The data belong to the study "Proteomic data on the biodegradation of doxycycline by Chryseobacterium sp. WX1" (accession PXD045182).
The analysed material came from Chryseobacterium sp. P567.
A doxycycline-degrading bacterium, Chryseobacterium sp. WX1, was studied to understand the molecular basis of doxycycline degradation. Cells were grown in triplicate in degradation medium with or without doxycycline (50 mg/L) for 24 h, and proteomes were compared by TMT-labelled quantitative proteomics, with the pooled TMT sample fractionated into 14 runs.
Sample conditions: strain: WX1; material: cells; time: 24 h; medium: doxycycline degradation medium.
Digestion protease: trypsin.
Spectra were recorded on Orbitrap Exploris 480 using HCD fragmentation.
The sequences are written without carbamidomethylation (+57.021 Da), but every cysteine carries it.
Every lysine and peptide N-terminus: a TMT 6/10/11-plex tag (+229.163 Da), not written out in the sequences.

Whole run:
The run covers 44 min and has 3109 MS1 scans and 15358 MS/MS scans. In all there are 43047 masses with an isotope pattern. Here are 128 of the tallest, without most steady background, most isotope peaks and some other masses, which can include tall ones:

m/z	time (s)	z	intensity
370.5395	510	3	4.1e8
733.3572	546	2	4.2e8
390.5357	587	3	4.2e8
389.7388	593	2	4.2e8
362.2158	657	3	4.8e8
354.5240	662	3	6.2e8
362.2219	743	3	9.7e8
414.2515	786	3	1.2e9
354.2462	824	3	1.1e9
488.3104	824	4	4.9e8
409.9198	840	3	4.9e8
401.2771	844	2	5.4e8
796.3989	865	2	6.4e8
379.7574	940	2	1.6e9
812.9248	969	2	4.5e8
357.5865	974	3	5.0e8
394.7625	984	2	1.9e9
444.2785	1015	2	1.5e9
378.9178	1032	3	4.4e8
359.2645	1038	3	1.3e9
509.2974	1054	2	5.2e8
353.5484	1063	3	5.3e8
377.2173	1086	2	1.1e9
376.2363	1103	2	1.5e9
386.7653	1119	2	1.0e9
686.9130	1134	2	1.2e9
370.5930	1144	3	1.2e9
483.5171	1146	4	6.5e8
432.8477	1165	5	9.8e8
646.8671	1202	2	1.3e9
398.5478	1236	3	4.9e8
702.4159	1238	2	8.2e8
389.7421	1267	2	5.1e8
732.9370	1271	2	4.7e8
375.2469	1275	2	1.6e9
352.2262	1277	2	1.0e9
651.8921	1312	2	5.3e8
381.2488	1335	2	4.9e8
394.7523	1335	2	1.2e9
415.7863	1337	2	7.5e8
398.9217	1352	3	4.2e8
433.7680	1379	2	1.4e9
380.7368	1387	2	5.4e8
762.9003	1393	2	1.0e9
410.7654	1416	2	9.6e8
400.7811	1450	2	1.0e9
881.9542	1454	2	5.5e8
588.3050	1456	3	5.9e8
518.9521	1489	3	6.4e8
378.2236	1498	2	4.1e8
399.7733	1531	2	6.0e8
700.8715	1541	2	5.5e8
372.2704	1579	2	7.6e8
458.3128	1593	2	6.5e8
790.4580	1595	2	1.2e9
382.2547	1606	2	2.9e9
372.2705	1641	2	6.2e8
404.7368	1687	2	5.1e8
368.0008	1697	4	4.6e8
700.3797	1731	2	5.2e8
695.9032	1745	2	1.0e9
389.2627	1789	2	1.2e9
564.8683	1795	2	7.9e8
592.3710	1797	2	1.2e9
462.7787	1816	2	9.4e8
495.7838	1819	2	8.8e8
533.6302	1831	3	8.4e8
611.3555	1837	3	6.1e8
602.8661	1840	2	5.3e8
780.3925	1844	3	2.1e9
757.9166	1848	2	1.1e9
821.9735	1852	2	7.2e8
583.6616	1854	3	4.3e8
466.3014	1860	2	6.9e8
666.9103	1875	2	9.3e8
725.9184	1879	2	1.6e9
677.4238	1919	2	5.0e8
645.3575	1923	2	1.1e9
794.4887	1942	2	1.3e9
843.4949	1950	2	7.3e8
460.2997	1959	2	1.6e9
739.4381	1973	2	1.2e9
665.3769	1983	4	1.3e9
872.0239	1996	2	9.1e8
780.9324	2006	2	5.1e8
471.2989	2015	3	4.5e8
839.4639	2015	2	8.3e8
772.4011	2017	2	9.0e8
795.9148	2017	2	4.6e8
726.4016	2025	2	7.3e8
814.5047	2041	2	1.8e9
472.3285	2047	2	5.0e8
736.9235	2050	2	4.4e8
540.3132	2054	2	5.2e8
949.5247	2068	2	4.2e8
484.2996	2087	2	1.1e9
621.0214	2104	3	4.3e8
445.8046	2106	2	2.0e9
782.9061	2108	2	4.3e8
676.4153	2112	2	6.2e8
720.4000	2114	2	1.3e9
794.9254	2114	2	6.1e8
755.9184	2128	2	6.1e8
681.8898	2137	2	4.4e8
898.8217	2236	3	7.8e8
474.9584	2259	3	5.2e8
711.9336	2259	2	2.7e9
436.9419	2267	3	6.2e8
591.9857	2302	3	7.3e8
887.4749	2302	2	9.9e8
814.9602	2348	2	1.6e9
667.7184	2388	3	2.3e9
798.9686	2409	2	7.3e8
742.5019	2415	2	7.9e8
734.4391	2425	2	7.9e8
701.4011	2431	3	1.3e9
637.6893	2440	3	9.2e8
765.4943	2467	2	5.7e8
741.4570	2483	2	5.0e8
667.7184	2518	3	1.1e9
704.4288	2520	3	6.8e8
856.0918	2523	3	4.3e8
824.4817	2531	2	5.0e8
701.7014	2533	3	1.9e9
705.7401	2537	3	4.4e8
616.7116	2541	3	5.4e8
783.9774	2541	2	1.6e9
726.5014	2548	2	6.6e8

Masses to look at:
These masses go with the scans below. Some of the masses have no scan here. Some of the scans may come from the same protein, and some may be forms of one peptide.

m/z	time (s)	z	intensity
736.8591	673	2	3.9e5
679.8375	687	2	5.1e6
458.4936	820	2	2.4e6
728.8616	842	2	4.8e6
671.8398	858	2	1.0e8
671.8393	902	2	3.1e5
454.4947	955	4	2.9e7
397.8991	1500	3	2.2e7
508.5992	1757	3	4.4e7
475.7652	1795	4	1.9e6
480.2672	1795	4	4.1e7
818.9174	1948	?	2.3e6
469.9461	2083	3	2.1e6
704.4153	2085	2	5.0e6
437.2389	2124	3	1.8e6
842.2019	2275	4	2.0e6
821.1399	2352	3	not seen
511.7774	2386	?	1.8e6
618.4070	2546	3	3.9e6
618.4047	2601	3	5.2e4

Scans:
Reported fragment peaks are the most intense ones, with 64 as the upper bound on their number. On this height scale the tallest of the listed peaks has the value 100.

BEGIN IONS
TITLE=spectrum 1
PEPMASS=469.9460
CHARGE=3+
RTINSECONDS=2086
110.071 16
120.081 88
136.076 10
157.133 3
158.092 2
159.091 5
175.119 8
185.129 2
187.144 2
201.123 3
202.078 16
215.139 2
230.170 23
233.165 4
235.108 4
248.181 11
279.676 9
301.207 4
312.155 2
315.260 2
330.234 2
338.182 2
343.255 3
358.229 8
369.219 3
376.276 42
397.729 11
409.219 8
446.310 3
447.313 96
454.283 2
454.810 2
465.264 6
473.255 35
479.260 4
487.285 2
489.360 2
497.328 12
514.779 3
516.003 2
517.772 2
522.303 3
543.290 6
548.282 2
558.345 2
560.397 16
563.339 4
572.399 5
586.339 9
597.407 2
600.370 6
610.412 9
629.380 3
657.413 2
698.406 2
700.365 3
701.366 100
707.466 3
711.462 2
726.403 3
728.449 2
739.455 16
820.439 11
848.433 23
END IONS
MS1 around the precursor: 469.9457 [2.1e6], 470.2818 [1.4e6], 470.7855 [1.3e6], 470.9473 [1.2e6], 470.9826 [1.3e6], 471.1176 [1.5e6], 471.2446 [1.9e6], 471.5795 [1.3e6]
Peaks accounted for:
mz,ion
120.081,immonium F
157.133,int. LA-CO
185.129,int. LA
230.170,cleaved tag
330.234,a1
358.229,b1
376.276,y1
447.313,y2
473.255,b2
558.345,a3
560.397,y3
586.339,b3
701.366,b4
707.466,y4
820.439,a5
848.433,b5
Likeliest peptide: QDIDFLAK (confidence 0.95)
From: Carbohydrate-binding protein (EG352_06150, A0AAD0YUY4, Chryseobacterium indologenes)

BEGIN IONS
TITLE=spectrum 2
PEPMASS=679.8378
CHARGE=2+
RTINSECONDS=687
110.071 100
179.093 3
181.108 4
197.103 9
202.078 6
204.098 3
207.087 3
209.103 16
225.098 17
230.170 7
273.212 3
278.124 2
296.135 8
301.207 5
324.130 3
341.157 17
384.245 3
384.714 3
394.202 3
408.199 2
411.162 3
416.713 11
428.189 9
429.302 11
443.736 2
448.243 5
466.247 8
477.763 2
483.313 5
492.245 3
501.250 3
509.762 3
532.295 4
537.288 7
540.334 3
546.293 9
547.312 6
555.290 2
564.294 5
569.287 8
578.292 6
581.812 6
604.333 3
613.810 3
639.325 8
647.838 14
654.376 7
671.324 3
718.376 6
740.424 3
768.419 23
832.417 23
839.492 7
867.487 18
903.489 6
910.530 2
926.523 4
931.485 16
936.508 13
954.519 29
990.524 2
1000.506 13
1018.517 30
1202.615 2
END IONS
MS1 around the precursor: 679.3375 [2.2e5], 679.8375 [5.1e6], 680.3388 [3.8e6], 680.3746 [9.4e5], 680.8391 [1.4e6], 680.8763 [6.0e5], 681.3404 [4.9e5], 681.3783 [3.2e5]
Peaks accounted for:
mz,ion
110.071,immonium H
181.108,int. HA-CO
197.103,int. SH-CO
204.098,y2
207.087,int. SH-H2O
209.103,int. HA
225.098,int. SH
230.170,cleaved tag
273.212,a1
278.124,int. SHA-H2O
296.135,int. SHA
301.207,b1
324.130,y3-NH3
341.157,y3
384.245,b2-CH4SO
411.162,y4-NH3
428.189,y4
448.243,b2
483.313,b3-CH4SO
540.334,b4-CH4SO
547.312,b3
569.287,b9-H2O++
578.292,b9++
604.333,b4
613.810,b10++
647.838,parent-CH4SO++
654.376,b5-CH4SO
671.324,parent-NH3++
718.376,b5
768.419,b6-CH4SO
832.417,b6
867.487,b7-CH4SO
903.489,a7
931.485,b7
954.519,b8-CH4SO
990.524,a8
1000.506,b8-H2O
1018.517,b8
Likeliest peptide: AM(ox)VGNNVSHAN (confidence 0.99)
From: Large ribosomal subunit protein bL28 (rpmB, A0A1Z3W4J5, Chryseobacterium indologenes)

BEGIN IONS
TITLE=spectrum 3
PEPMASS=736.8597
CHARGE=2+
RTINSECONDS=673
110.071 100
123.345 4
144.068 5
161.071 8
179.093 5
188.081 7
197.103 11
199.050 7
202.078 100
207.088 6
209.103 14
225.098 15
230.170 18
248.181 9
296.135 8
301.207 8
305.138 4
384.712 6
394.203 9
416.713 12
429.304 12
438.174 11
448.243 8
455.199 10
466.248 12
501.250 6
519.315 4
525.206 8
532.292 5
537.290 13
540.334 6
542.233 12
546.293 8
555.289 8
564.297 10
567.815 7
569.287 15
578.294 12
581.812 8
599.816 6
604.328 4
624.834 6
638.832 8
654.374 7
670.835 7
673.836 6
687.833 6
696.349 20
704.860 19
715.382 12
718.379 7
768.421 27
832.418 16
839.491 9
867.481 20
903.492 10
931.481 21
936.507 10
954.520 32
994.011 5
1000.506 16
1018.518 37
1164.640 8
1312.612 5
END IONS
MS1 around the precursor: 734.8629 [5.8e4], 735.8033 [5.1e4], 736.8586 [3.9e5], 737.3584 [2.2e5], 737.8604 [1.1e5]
Against scan 2, the neutral mass is about 114.04 Da heavier. Recurring here: that scan's b1, b2, b4, b5, b6, b7, b8 and b9++. Shifted by that mass, divided by the ion's charge: scan 2's b10++ to 670.835 (b11++ here), y3 to 455.199 (y4 here), y4 to 542.233 (y5 here).
Peaks accounted for:
mz,ion
110.071,immonium H
230.170,cleaved tag
296.135,int. SHA
301.207,b1
438.174,y4-NH3
448.243,b2
455.199,y4
519.315,a3
525.206,y5-NH3
540.334,b4-CH4SO
542.233,y5
569.287,b9-H2O++
578.294,b9++
604.328,b4
654.374,b5-CH4SO
670.835,b11++
704.860,parent-CH4SO++
718.379,b5
768.421,b6-CH4SO
832.418,b6
903.492,a7
931.481,b7
954.520,b8-CH4SO
1000.506,b8-H2O
1018.518,b8
Likeliest peptide: AM(ox)VGNNVSHANN (confidence 0.99)
From: Large ribosomal subunit protein bL28 (rpmB, A0A1Z3W4J5, Chryseobacterium indologenes)

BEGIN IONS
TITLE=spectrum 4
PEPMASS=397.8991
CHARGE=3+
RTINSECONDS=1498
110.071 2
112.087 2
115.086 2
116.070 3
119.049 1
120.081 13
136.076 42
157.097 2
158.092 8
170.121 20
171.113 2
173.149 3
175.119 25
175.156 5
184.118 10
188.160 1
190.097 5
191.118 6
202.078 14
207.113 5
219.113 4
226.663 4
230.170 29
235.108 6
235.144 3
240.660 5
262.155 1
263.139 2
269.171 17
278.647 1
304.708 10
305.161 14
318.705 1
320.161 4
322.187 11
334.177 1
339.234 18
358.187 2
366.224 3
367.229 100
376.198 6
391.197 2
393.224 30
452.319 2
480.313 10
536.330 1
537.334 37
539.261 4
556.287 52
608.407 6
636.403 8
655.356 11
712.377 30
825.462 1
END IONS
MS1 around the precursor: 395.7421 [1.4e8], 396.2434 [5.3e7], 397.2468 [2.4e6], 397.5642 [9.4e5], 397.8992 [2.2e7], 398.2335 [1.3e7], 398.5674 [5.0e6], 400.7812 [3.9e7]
Peaks accounted for:
mz,ion
110.071,immonium H
112.087,immonium R-NH3
120.081,immonium F
136.076,immonium Y
157.097,int. GV
158.092,y1-NH3
171.113,int. IG
175.119,y1
184.118,b1++
191.118,int. AF-CO
207.113,int. YA-CO
219.113,int. AF
230.170,cleaved tag
235.108,int. YA
235.144,int. VY-CO
240.660,b2++
263.139,int. VY
269.171,b3++
278.647,y4++
305.161,y2-NH3
318.705,b4++
320.161,int. GVY
322.187,y2
334.177,int. VYA
339.234,a1
367.229,b1
376.198,y3-NH3
391.197,int. GVYA
393.224,y3
452.319,a2
480.313,b2
537.334,b3
539.261,y4-NH3
556.287,y4
608.407,a4
636.403,b4
655.356,y5
712.377,y6
825.462,y7
Likeliest peptide: HIGVYAFR (confidence 0.99)
From: 3-deoxy-manno-octulosonate cytidylyltransferase (kdsB, A0AAD0YUQ7, Chryseobacterium indologenes)

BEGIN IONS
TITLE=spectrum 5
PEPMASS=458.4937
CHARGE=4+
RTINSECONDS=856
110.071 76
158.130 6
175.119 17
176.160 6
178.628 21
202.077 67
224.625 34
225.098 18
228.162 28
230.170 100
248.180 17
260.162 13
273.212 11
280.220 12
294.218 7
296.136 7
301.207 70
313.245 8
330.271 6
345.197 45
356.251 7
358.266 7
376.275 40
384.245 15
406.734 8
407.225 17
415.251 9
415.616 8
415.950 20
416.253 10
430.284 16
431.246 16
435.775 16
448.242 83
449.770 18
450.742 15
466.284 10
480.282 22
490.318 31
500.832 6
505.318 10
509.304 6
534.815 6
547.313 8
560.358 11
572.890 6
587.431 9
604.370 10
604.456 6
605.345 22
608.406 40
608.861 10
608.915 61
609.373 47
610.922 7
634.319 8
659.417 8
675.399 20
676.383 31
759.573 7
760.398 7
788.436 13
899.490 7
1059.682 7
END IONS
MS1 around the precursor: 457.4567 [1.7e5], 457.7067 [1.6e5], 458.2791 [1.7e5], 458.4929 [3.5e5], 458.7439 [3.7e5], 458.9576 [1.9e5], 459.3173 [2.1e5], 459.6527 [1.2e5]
Against scan 2, this peptide measures about 472.28 Da heavier. Shared peaks include that scan's b1, b2 and b3. Shifted by that mass: scan 2's y2 to 676.383 (y4 here).
Peaks accounted for:
mz,ion
110.071,immonium H
230.170,cleaved tag
273.212,a1
296.136,int. SHA
301.207,b1
358.266,y1-H2O
376.275,y1
384.245,b2-CH4SO
407.225,y5++
448.242,b2
450.742,y6++
490.318,y2
547.313,b3
605.345,y3
634.319,y10-NH3++
676.383,y4
Likeliest peptide: AM(ox)VGNNVSHAN(deam)NK (confidence 0.80); AM(ox)VGN(deam)NVSHANNK (confidence 0.05); AM(ox)VGNN(deam)VSHANNK (confidence 0.05)
From: Large ribosomal subunit protein bL28 (rpmB, A0A1Z3W4J5, Chryseobacterium indologenes)

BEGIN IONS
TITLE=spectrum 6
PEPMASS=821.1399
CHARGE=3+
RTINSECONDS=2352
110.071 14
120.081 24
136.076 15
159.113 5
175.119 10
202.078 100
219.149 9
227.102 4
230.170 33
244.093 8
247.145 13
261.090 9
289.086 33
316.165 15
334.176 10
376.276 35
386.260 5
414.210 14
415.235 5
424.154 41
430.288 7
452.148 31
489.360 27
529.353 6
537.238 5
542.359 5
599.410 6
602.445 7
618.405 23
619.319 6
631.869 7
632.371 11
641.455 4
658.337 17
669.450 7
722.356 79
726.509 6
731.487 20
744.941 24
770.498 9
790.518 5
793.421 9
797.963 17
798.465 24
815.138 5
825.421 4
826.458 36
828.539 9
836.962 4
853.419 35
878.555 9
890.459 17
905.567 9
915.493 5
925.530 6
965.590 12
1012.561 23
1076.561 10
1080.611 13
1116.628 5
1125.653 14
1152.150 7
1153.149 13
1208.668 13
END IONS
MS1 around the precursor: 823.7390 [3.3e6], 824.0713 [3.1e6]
Peaks accounted for:
mz,ion
120.081,immonium F
230.170,cleaved tag
376.276,y1
430.288,b2
489.360,y2
529.353,b3
542.359,y7++
602.445,y3
731.487,y4
815.138,parent-NH3+++
828.539,y5
Likeliest peptide: SLVFLNESEEVRPELIK picked at isotope +1 (confidence 0.55); SLVFLN(deam)ESEEVRPELIK (confidence 0.30)
From: Corrinoid adenosyltransferase (EG352_10155, A0AAD0YVL4, Chryseobacterium indologenes), if the peptide is right

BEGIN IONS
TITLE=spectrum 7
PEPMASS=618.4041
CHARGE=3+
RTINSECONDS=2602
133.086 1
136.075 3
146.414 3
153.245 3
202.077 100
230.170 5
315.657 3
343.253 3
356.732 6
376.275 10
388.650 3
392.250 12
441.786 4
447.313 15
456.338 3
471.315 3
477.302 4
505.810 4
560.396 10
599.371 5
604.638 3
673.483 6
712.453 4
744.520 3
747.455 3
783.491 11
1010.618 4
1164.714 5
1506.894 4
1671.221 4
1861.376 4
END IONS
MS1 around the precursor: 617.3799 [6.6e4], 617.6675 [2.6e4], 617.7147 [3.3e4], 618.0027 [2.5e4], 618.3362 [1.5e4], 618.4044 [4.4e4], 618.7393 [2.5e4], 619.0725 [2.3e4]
Peaks accounted for:
mz,ion
230.170,cleaved tag
376.275,y1
447.313,y2
471.315,b3
560.396,y3
599.371,b5
673.483,y4
712.453,b6
744.520,y5
783.491,b7
1010.618,b10
Likeliest peptide: GALGALAVAGVALIAK (confidence 0.99)
From: Uncharacterized protein (EU348_08135, A0A411DL87, Chryseobacterium indologenes)

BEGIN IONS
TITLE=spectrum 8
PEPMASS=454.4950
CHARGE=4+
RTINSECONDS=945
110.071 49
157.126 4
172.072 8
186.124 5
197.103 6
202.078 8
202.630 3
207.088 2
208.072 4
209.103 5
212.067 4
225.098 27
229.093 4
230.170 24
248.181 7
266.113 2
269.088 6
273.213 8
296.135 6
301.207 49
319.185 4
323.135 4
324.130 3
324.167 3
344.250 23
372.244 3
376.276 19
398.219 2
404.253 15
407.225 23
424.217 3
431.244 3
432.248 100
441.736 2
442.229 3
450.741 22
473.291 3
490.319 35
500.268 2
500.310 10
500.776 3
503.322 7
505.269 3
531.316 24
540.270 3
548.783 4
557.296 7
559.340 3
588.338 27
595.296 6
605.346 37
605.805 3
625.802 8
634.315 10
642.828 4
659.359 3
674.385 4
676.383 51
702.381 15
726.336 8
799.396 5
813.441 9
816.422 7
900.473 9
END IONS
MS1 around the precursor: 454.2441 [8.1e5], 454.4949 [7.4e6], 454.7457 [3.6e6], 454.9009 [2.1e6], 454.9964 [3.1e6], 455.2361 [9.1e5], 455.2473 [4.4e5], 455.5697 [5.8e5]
Peaks accounted for:
mz,ion
110.071,immonium H
172.072,int. GN
197.103,int. SH-CO
207.088,int. SH-H2O
209.103,int. HA
225.098,int. SH
229.093,int. NN
230.170,cleaved tag
273.213,a1
296.135,int. SHA
301.207,b1
324.130,int. HAN(deam)
324.167,int. VSH
376.276,y1
404.253,a2
407.225,y5++
432.248,b2
441.736,y6-H2O++
442.229,y6-NH3++
450.741,y6++
473.291,y2-NH3
490.319,y2
503.322,a3
531.316,b3
548.783,y8-NH3++
557.296,y8++
588.338,b4
605.346,y3
634.315,y10-NH3++
642.828,y10++
659.359,y4-NH3
674.385,a5
676.383,y4
702.381,b5
799.396,b6-NH3
813.441,y5
816.422,b6
900.473,y6
Likeliest peptide: AMVGNNVSHAN(deam)NK (confidence 0.98)
From: Large ribosomal subunit protein bL28 (rpmB, A0A1Z3W4J5, Chryseobacterium indologenes)

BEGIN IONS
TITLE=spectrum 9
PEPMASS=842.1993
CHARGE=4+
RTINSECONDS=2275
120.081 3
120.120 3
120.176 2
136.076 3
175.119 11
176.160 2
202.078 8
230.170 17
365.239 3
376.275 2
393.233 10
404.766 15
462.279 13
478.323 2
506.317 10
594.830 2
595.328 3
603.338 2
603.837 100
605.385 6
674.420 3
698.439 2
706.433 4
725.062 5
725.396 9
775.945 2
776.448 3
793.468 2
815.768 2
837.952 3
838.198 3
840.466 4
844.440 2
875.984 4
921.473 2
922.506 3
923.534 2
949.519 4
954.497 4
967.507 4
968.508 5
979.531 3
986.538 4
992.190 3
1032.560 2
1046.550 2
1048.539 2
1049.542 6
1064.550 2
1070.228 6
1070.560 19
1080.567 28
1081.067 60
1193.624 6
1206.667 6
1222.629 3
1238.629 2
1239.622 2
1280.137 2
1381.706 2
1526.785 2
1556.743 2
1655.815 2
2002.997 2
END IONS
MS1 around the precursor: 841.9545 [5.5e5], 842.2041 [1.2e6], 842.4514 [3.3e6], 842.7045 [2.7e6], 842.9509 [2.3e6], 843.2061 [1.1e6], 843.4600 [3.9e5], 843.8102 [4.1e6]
Peaks accounted for:
mz,ion
120.081,immonium F
136.076,immonium Y
175.119,y1
230.170,cleaved tag
365.239,a1
393.233,b1
404.766,y4++
462.279,y5++
478.323,a2
506.317,b2
594.830,y8-H2O++
595.328,y8-NH3++
603.837,y8++
605.385,b3
706.433,b4
725.062,y14+++
725.396,y14+++ 13C
775.945,b10++
776.448,b10++ 13C
793.468,b5
837.952,parent-NH3++++
838.198,parent-NH3++++ 13C
840.466,b11++
875.984,b12++
922.506,b6
949.519,b13++
979.531,b7
1080.567,b15++
1081.067,b15++ 13C
1193.624,b9
1206.667,y8
Likeliest peptide: YIVTSEGVDKEAFFDPADDKLYR (confidence 0.99)
From: 1,2-phenylacetyl-CoA epoxidase subunit B (EU348_20030, A0A411DSN4, Chryseobacterium indologenes)

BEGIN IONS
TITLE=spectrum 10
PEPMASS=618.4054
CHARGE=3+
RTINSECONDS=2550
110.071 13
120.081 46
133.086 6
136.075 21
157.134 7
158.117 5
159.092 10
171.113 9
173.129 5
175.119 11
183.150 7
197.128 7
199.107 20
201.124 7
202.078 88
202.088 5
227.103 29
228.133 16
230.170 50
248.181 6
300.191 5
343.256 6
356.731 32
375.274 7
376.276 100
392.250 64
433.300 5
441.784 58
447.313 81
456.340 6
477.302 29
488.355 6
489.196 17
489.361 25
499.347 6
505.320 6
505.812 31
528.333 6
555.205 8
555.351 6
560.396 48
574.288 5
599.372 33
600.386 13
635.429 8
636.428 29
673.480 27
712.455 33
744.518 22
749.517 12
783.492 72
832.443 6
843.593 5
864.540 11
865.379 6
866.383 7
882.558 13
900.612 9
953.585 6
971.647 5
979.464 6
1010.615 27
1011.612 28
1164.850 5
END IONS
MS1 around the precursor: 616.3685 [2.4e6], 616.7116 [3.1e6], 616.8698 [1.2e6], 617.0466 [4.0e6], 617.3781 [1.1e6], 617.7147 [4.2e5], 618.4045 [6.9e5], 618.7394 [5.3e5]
The same precursor as scan 7. Recurring here: scan 7's b6, b7, b10, y1, y2, y3, y4 and y5.
Peaks accounted for:
mz,ion
228.133,int. VAG
230.170,cleaved tag
376.276,y1
447.313,y2
528.333,b4
560.396,y3
599.372,b5
673.480,y4
712.455,b6
744.518,y5
783.492,b7
843.593,y6
882.558,b8
900.612,y7
971.647,y8
1010.615,b10
1011.612,b10 13C
Likeliest peptide: GALGALAVAGVALIAK (confidence 0.99)
From: Uncharacterized protein (EU348_08135, A0A411DL87, Chryseobacterium indologenes)

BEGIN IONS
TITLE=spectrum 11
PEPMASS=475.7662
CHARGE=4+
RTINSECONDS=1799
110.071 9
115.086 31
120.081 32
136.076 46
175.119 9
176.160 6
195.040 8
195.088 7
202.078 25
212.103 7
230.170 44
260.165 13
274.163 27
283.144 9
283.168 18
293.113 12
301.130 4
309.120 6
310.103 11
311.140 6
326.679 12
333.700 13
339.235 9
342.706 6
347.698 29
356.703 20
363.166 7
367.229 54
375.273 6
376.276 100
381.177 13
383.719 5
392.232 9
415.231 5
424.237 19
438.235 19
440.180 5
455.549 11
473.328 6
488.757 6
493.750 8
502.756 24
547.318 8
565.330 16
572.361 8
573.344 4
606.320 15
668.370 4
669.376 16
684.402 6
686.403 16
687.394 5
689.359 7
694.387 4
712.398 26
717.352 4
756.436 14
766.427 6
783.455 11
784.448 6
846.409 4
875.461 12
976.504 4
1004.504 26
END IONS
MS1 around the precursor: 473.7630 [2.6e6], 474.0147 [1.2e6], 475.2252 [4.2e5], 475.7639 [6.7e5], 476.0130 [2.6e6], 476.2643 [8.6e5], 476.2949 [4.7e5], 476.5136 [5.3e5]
Peaks accounted for:
mz,ion
110.071,immonium H
120.081,immonium F
136.076,immonium Y
212.103,int. PN
230.170,cleaved tag
274.163,b3-H2O++
283.144,int. FY-CO
283.168,b3++
293.113,int. YE
309.120,int. PND(-h2o)
311.140,int. FY
339.235,a1
347.698,b4-H2O++
356.703,b4++
367.229,b1
376.276,y1
383.719,y5-NH3++
392.232,y5++
438.235,b5++
440.180,int. FYE
493.750,b6-H2O++
502.756,b6++
547.318,b3-H2O
565.330,b3
572.361,y3
669.376,y4-NH3
684.402,a4
686.403,y4
694.387,b4-H2O
712.398,b4
766.427,y5-NH3
783.455,y5
875.461,b5
976.504,a6
1004.504,b6
Likeliest peptide: HPTFYEIPND(-h2o)VK (confidence 0.85)
From: 1,2-phenylacetyl-CoA epoxidase subunit B (EU348_20030, A0A411DSN4, Chryseobacterium indologenes)

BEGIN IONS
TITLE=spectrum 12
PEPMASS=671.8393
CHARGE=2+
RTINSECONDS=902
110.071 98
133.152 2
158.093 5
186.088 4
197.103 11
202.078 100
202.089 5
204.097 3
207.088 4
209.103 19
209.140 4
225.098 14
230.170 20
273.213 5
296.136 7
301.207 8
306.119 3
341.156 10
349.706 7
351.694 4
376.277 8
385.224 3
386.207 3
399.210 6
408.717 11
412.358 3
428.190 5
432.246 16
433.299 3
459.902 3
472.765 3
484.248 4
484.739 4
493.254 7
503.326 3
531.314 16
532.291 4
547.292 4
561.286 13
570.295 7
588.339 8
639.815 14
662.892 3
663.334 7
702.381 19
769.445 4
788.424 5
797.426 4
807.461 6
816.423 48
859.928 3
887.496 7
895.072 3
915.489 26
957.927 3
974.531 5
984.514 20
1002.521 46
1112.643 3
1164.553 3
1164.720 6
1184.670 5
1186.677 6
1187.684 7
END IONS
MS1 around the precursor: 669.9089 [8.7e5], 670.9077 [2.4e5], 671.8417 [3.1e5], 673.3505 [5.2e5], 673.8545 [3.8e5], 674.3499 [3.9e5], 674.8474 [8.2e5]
Relative to scan 2, the neutral mass is about 16.00 Da lighter. Shared peaks include that scan's b1, y2, y3 and y4. Shifted by that mass: that scan's b2 to 432.246, b3 to 531.314, b4 to 588.339, b5 to 702.381, b6 to 816.423.
Peaks accounted for:
mz,ion
110.071,immonium H
186.088,y2-H2O
197.103,int. SH-CO
204.097,y2
207.088,int. SH-H2O
209.103,int. HA
225.098,int. SH
230.170,cleaved tag
273.213,a1
296.136,int. SHA
301.207,b1
341.156,y3
428.190,y4
432.246,b2
503.326,a3
531.314,b3
561.286,b9-H2O++
570.295,b9++
588.339,b4
663.334,parent-NH3++
702.381,b5
788.424,a6
816.423,b6
887.496,a7
915.489,b7
974.531,a8
984.514,b8-H2O
1002.521,b8
Likeliest peptide: AMVGNNVSHAN (confidence 0.99)
From: Large ribosomal subunit protein bL28 (rpmB, A0A1Z3W4J5, Chryseobacterium indologenes)

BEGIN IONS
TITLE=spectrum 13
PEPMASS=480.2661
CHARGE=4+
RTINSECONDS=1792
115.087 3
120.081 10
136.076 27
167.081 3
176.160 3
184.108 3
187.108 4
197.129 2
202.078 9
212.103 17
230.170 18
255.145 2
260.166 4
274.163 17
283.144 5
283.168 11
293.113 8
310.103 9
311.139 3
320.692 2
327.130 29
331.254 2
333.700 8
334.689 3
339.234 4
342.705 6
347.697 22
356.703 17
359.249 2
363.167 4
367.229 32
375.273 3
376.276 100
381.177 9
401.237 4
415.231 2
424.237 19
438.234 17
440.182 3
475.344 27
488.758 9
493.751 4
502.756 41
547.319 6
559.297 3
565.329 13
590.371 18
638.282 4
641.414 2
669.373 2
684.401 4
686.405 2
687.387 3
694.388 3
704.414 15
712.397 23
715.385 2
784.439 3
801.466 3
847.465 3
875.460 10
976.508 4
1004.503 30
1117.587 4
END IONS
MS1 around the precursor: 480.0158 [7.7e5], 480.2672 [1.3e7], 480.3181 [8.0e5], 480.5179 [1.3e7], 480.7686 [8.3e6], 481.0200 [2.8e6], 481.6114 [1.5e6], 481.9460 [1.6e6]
Relative to scan 11, the neutral mass is about 18.00 Da heavier. Recurring here: scan 11's b3++, b4, b4++, b5, b5++, b6, b6++ and y1. Moved by the same mass, divided by the ion's charge: scan 11's y3 to 590.371, y4 to 704.414, y5 to 801.466, y5++ to 401.237.
Peaks accounted for:
mz,ion
120.081,immonium F
136.076,immonium Y
184.108,int. PN-CO
212.103,int. PN
230.170,cleaved tag
274.163,b3-H2O++
283.144,int. FY-CO
283.168,b3++
293.113,int. YE
311.139,int. FY
327.130,int. PND
339.234,a1
347.697,b4-H2O++
356.703,b4++
359.249,y1-NH3
367.229,b1
376.276,y1
401.237,y5++
438.234,b5++
440.182,int. FYE
475.344,y2
493.751,b6-H2O++
502.756,b6++
547.319,b3-H2O
559.297,b7++
565.329,b3
590.371,y3
638.282,int. PTFYE
684.401,a4
686.405,y4-H2O
687.387,y4-NH3
694.388,b4-H2O
704.414,y4
712.397,b4
784.439,y5-NH3
801.466,y5
847.465,a5
875.460,b5
976.508,a6
1004.503,b6
1117.587,b7
Likeliest peptide: HPTFYEIPNDVK (confidence 0.99)
From: 1,2-phenylacetyl-CoA epoxidase subunit B (EU348_20030, A0A411DSN4, Chryseobacterium indologenes)

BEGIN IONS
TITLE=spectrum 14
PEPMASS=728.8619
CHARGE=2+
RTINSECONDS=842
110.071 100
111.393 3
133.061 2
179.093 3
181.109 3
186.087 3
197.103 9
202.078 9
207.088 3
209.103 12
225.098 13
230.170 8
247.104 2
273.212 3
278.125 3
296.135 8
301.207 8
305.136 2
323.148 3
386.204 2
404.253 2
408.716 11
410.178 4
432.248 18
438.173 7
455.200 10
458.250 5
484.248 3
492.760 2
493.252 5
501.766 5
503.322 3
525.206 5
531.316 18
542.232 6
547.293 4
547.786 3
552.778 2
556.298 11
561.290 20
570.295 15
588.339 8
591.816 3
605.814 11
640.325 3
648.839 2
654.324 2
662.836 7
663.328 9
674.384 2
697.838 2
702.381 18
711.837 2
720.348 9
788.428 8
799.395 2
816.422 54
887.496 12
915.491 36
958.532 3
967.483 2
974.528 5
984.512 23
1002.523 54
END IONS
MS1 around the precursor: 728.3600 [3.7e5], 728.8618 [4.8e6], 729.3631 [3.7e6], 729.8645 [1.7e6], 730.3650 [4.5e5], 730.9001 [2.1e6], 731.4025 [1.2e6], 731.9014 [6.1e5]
Compared with scan 3, the neutral mass is about 16.00 Da lighter. Recurring here: that scan's b1, y4 and y5. Shifted by that mass: scan 3's b2 to 432.248, b4 to 588.339, b5 to 702.381, b6 to 816.422, b7 to 915.491.
Peaks accounted for:
mz,ion
110.071,immonium H
133.061,y1
181.109,int. HA-CO
186.087,int. AN
197.103,int. SH-CO
207.088,int. SH-H2O
209.103,int. HA
225.098,int. SH
230.170,cleaved tag
247.104,y2
273.212,a1
278.125,int. SHA-H2O
296.135,int. SHA
301.207,b1
323.148,int. HAN
404.253,a2
410.178,int. SHAN
432.248,b2
438.173,y4-NH3
455.200,y4
503.322,a3
525.206,y5-NH3
531.316,b3
542.232,y5
561.290,b9-H2O++
570.295,b9++
588.339,b4
605.814,b10++
654.324,b11-NH3++
662.836,b11++
674.384,a5
702.381,b5
720.348,parent-NH3++
788.428,a6
799.395,b6-NH3
816.422,b6
887.496,a7
915.491,b7
974.528,a8
984.512,b8-H2O
1002.523,b8
Likeliest peptide: AMVGNNVSHANN (confidence 0.99)
From: Large ribosomal subunit protein bL28 (rpmB, A0A1Z3W4J5, Chryseobacterium indologenes)

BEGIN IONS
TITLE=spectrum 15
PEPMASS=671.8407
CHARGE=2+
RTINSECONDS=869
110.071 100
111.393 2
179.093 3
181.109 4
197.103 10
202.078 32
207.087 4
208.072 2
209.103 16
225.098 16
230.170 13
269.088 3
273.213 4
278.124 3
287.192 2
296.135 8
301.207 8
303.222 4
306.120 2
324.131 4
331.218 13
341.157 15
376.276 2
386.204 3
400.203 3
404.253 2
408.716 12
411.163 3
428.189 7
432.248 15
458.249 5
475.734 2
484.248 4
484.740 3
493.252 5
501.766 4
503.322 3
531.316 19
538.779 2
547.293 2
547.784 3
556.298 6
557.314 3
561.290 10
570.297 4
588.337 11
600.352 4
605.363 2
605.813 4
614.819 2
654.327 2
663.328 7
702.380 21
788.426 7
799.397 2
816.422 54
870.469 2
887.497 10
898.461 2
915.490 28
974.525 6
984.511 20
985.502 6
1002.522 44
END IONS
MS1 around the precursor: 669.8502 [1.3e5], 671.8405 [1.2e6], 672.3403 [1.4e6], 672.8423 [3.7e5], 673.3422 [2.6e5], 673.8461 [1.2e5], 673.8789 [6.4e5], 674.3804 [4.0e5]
Same precursor as scan 12. Shared peaks include scan 12's b4, b5, b6, b7, b8, b9++, y3 and y4.
Peaks accounted for:
mz,ion
110.071,immonium H
181.109,int. HA-CO
197.103,int. SH-CO
207.087,int. SH-H2O
209.103,int. HA
225.098,int. SH
230.170,cleaved tag
273.213,a1
278.124,int. SHA-H2O
296.135,int. SHA
301.207,b1
324.131,y3-NH3
341.157,y3
404.253,a2
411.163,y4-NH3
428.189,y4
432.248,b2
503.322,a3
531.316,b3
561.290,b9-H2O++
570.297,b9++
588.337,b4
605.813,b10++
663.328,parent-NH3++
702.380,b5
788.426,a6
799.397,b6-NH3
816.422,b6
887.497,a7
898.461,b7-NH3
915.490,b7
974.525,a8
984.511,b8-H2O
985.502,b8-NH3
1002.522,b8
Likeliest peptide: AMVGNNVSHAN (confidence 0.99)
From: Large ribosomal subunit protein bL28 (rpmB, A0A1Z3W4J5, Chryseobacterium indologenes)

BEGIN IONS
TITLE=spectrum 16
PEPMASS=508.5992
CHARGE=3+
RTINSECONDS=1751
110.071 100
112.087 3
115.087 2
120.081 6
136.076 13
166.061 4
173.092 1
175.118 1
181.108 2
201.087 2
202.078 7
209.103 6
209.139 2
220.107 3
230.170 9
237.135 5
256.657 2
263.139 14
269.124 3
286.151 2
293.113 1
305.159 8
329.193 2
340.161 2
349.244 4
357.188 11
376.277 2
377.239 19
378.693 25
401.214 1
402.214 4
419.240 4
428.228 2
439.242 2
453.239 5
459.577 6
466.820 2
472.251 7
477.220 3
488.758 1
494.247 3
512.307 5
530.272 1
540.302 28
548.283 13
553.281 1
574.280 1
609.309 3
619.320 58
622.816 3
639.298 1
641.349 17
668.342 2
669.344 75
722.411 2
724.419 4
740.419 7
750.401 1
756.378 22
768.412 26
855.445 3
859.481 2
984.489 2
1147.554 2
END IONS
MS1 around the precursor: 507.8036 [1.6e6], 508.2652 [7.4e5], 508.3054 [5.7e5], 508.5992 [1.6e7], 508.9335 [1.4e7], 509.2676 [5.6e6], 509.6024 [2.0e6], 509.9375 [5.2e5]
Peaks accounted for:
mz,ion
110.071,immonium H
112.087,immonium R-NH3
120.081,immonium F
136.076,immonium Y
173.092,int. AE-CO
181.108,int. HA-CO
201.087,int. AE
209.103,int. HA
209.139,int. VH-CO
230.170,cleaved tag
237.135,int. VH
263.139,y2
286.151,int. ER
293.113,int. YE
349.244,a1
357.188,int. AER
377.239,b1
378.693,y6++
402.214,y3-NH3
419.240,y3
428.228,y7++
453.239,b5++
488.758,b6++
494.247,int. HAER
512.307,a2
530.272,y4-H2O
540.302,b2
548.283,y4
553.281,b7++
574.280,y9++
619.320,y5
622.816,b8-NH3++
641.349,a3
669.344,b3
740.419,a4
750.401,b4-H2O
756.378,y6
768.412,b4
855.445,y7
984.489,y8
1147.554,y9
Likeliest peptide: FYEVHAERPF (confidence 0.99)
From: Nucleoside diphosphate kinase (ndk, A0A0N0IW66, Chryseobacterium indologenes)

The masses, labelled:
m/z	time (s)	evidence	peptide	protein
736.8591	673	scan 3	AM(ox)VGNNVSHANN	rpmB
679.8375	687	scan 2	AM(ox)VGNNVSHAN	rpmB
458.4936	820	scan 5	AM(ox)VGNNVSHAN(deam)NK (site uncertain)	rpmB
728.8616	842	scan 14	AMVGNNVSHANN	rpmB
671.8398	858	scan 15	AMVGNNVSHAN	rpmB
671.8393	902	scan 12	AMVGNNVSHAN	rpmB
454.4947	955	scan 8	AMVGNNVSHAN(deam)NK	rpmB
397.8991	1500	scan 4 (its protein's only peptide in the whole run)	HIGVYAFR	kdsB (rests on one peptide)
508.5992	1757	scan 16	FYEVHAERPF	ndk
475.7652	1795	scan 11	HPTFYEIPND(-h2o)VK	1,2-phenylacetyl-CoA epoxidase subunit B (A0A411DSN4)
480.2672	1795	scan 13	HPTFYEIPNDVK	1,2-phenylacetyl-CoA epoxidase subunit B (A0A411DSN4)
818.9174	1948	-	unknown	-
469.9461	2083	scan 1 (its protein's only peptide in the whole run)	QDIDFLAK	Carbohydrate-binding protein (A0AAD0YUY4) (rests on one peptide)
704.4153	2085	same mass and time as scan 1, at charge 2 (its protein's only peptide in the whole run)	QDIDFLAK	Carbohydrate-binding protein (A0AAD0YUY4) (rests on one peptide)
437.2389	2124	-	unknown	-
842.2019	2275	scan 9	YIVTSEGVDKEAFFDPADDKLYR	1,2-phenylacetyl-CoA epoxidase subunit B (A0A411DSN4)
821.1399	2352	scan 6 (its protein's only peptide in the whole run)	SLVFLNESEEVRPELIK picked at isotope +1 (uncertain)	Corrinoid adenosyltransferase (A0AAD0YVL4), if the peptide is right (rests on one peptide)
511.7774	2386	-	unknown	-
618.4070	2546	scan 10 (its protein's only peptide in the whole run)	GALGALAVAGVALIAK	Uncharacterized protein (A0A411DL87) (rests on one peptide)
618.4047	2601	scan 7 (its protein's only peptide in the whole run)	GALGALAVAGVALIAK	Uncharacterized protein (A0A411DL87) (rests on one peptide)

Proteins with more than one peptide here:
- Scans 2, 3, 5, 8, 12, 14 and 15: 3 peptides of Large ribosomal subunit protein bL28 (rpmB, A0A1Z3W4J5, Chryseobacterium indologenes). These scans cover residues 12-24 of its 80 residues.
- Scans 9, 11 and 13: 2 peptides of 1,2-phenylacetyl-CoA epoxidase subunit B (EU348_20030, A0A411DSN4, Chryseobacterium indologenes). These scans cover residues 57-91 of its 93 residues.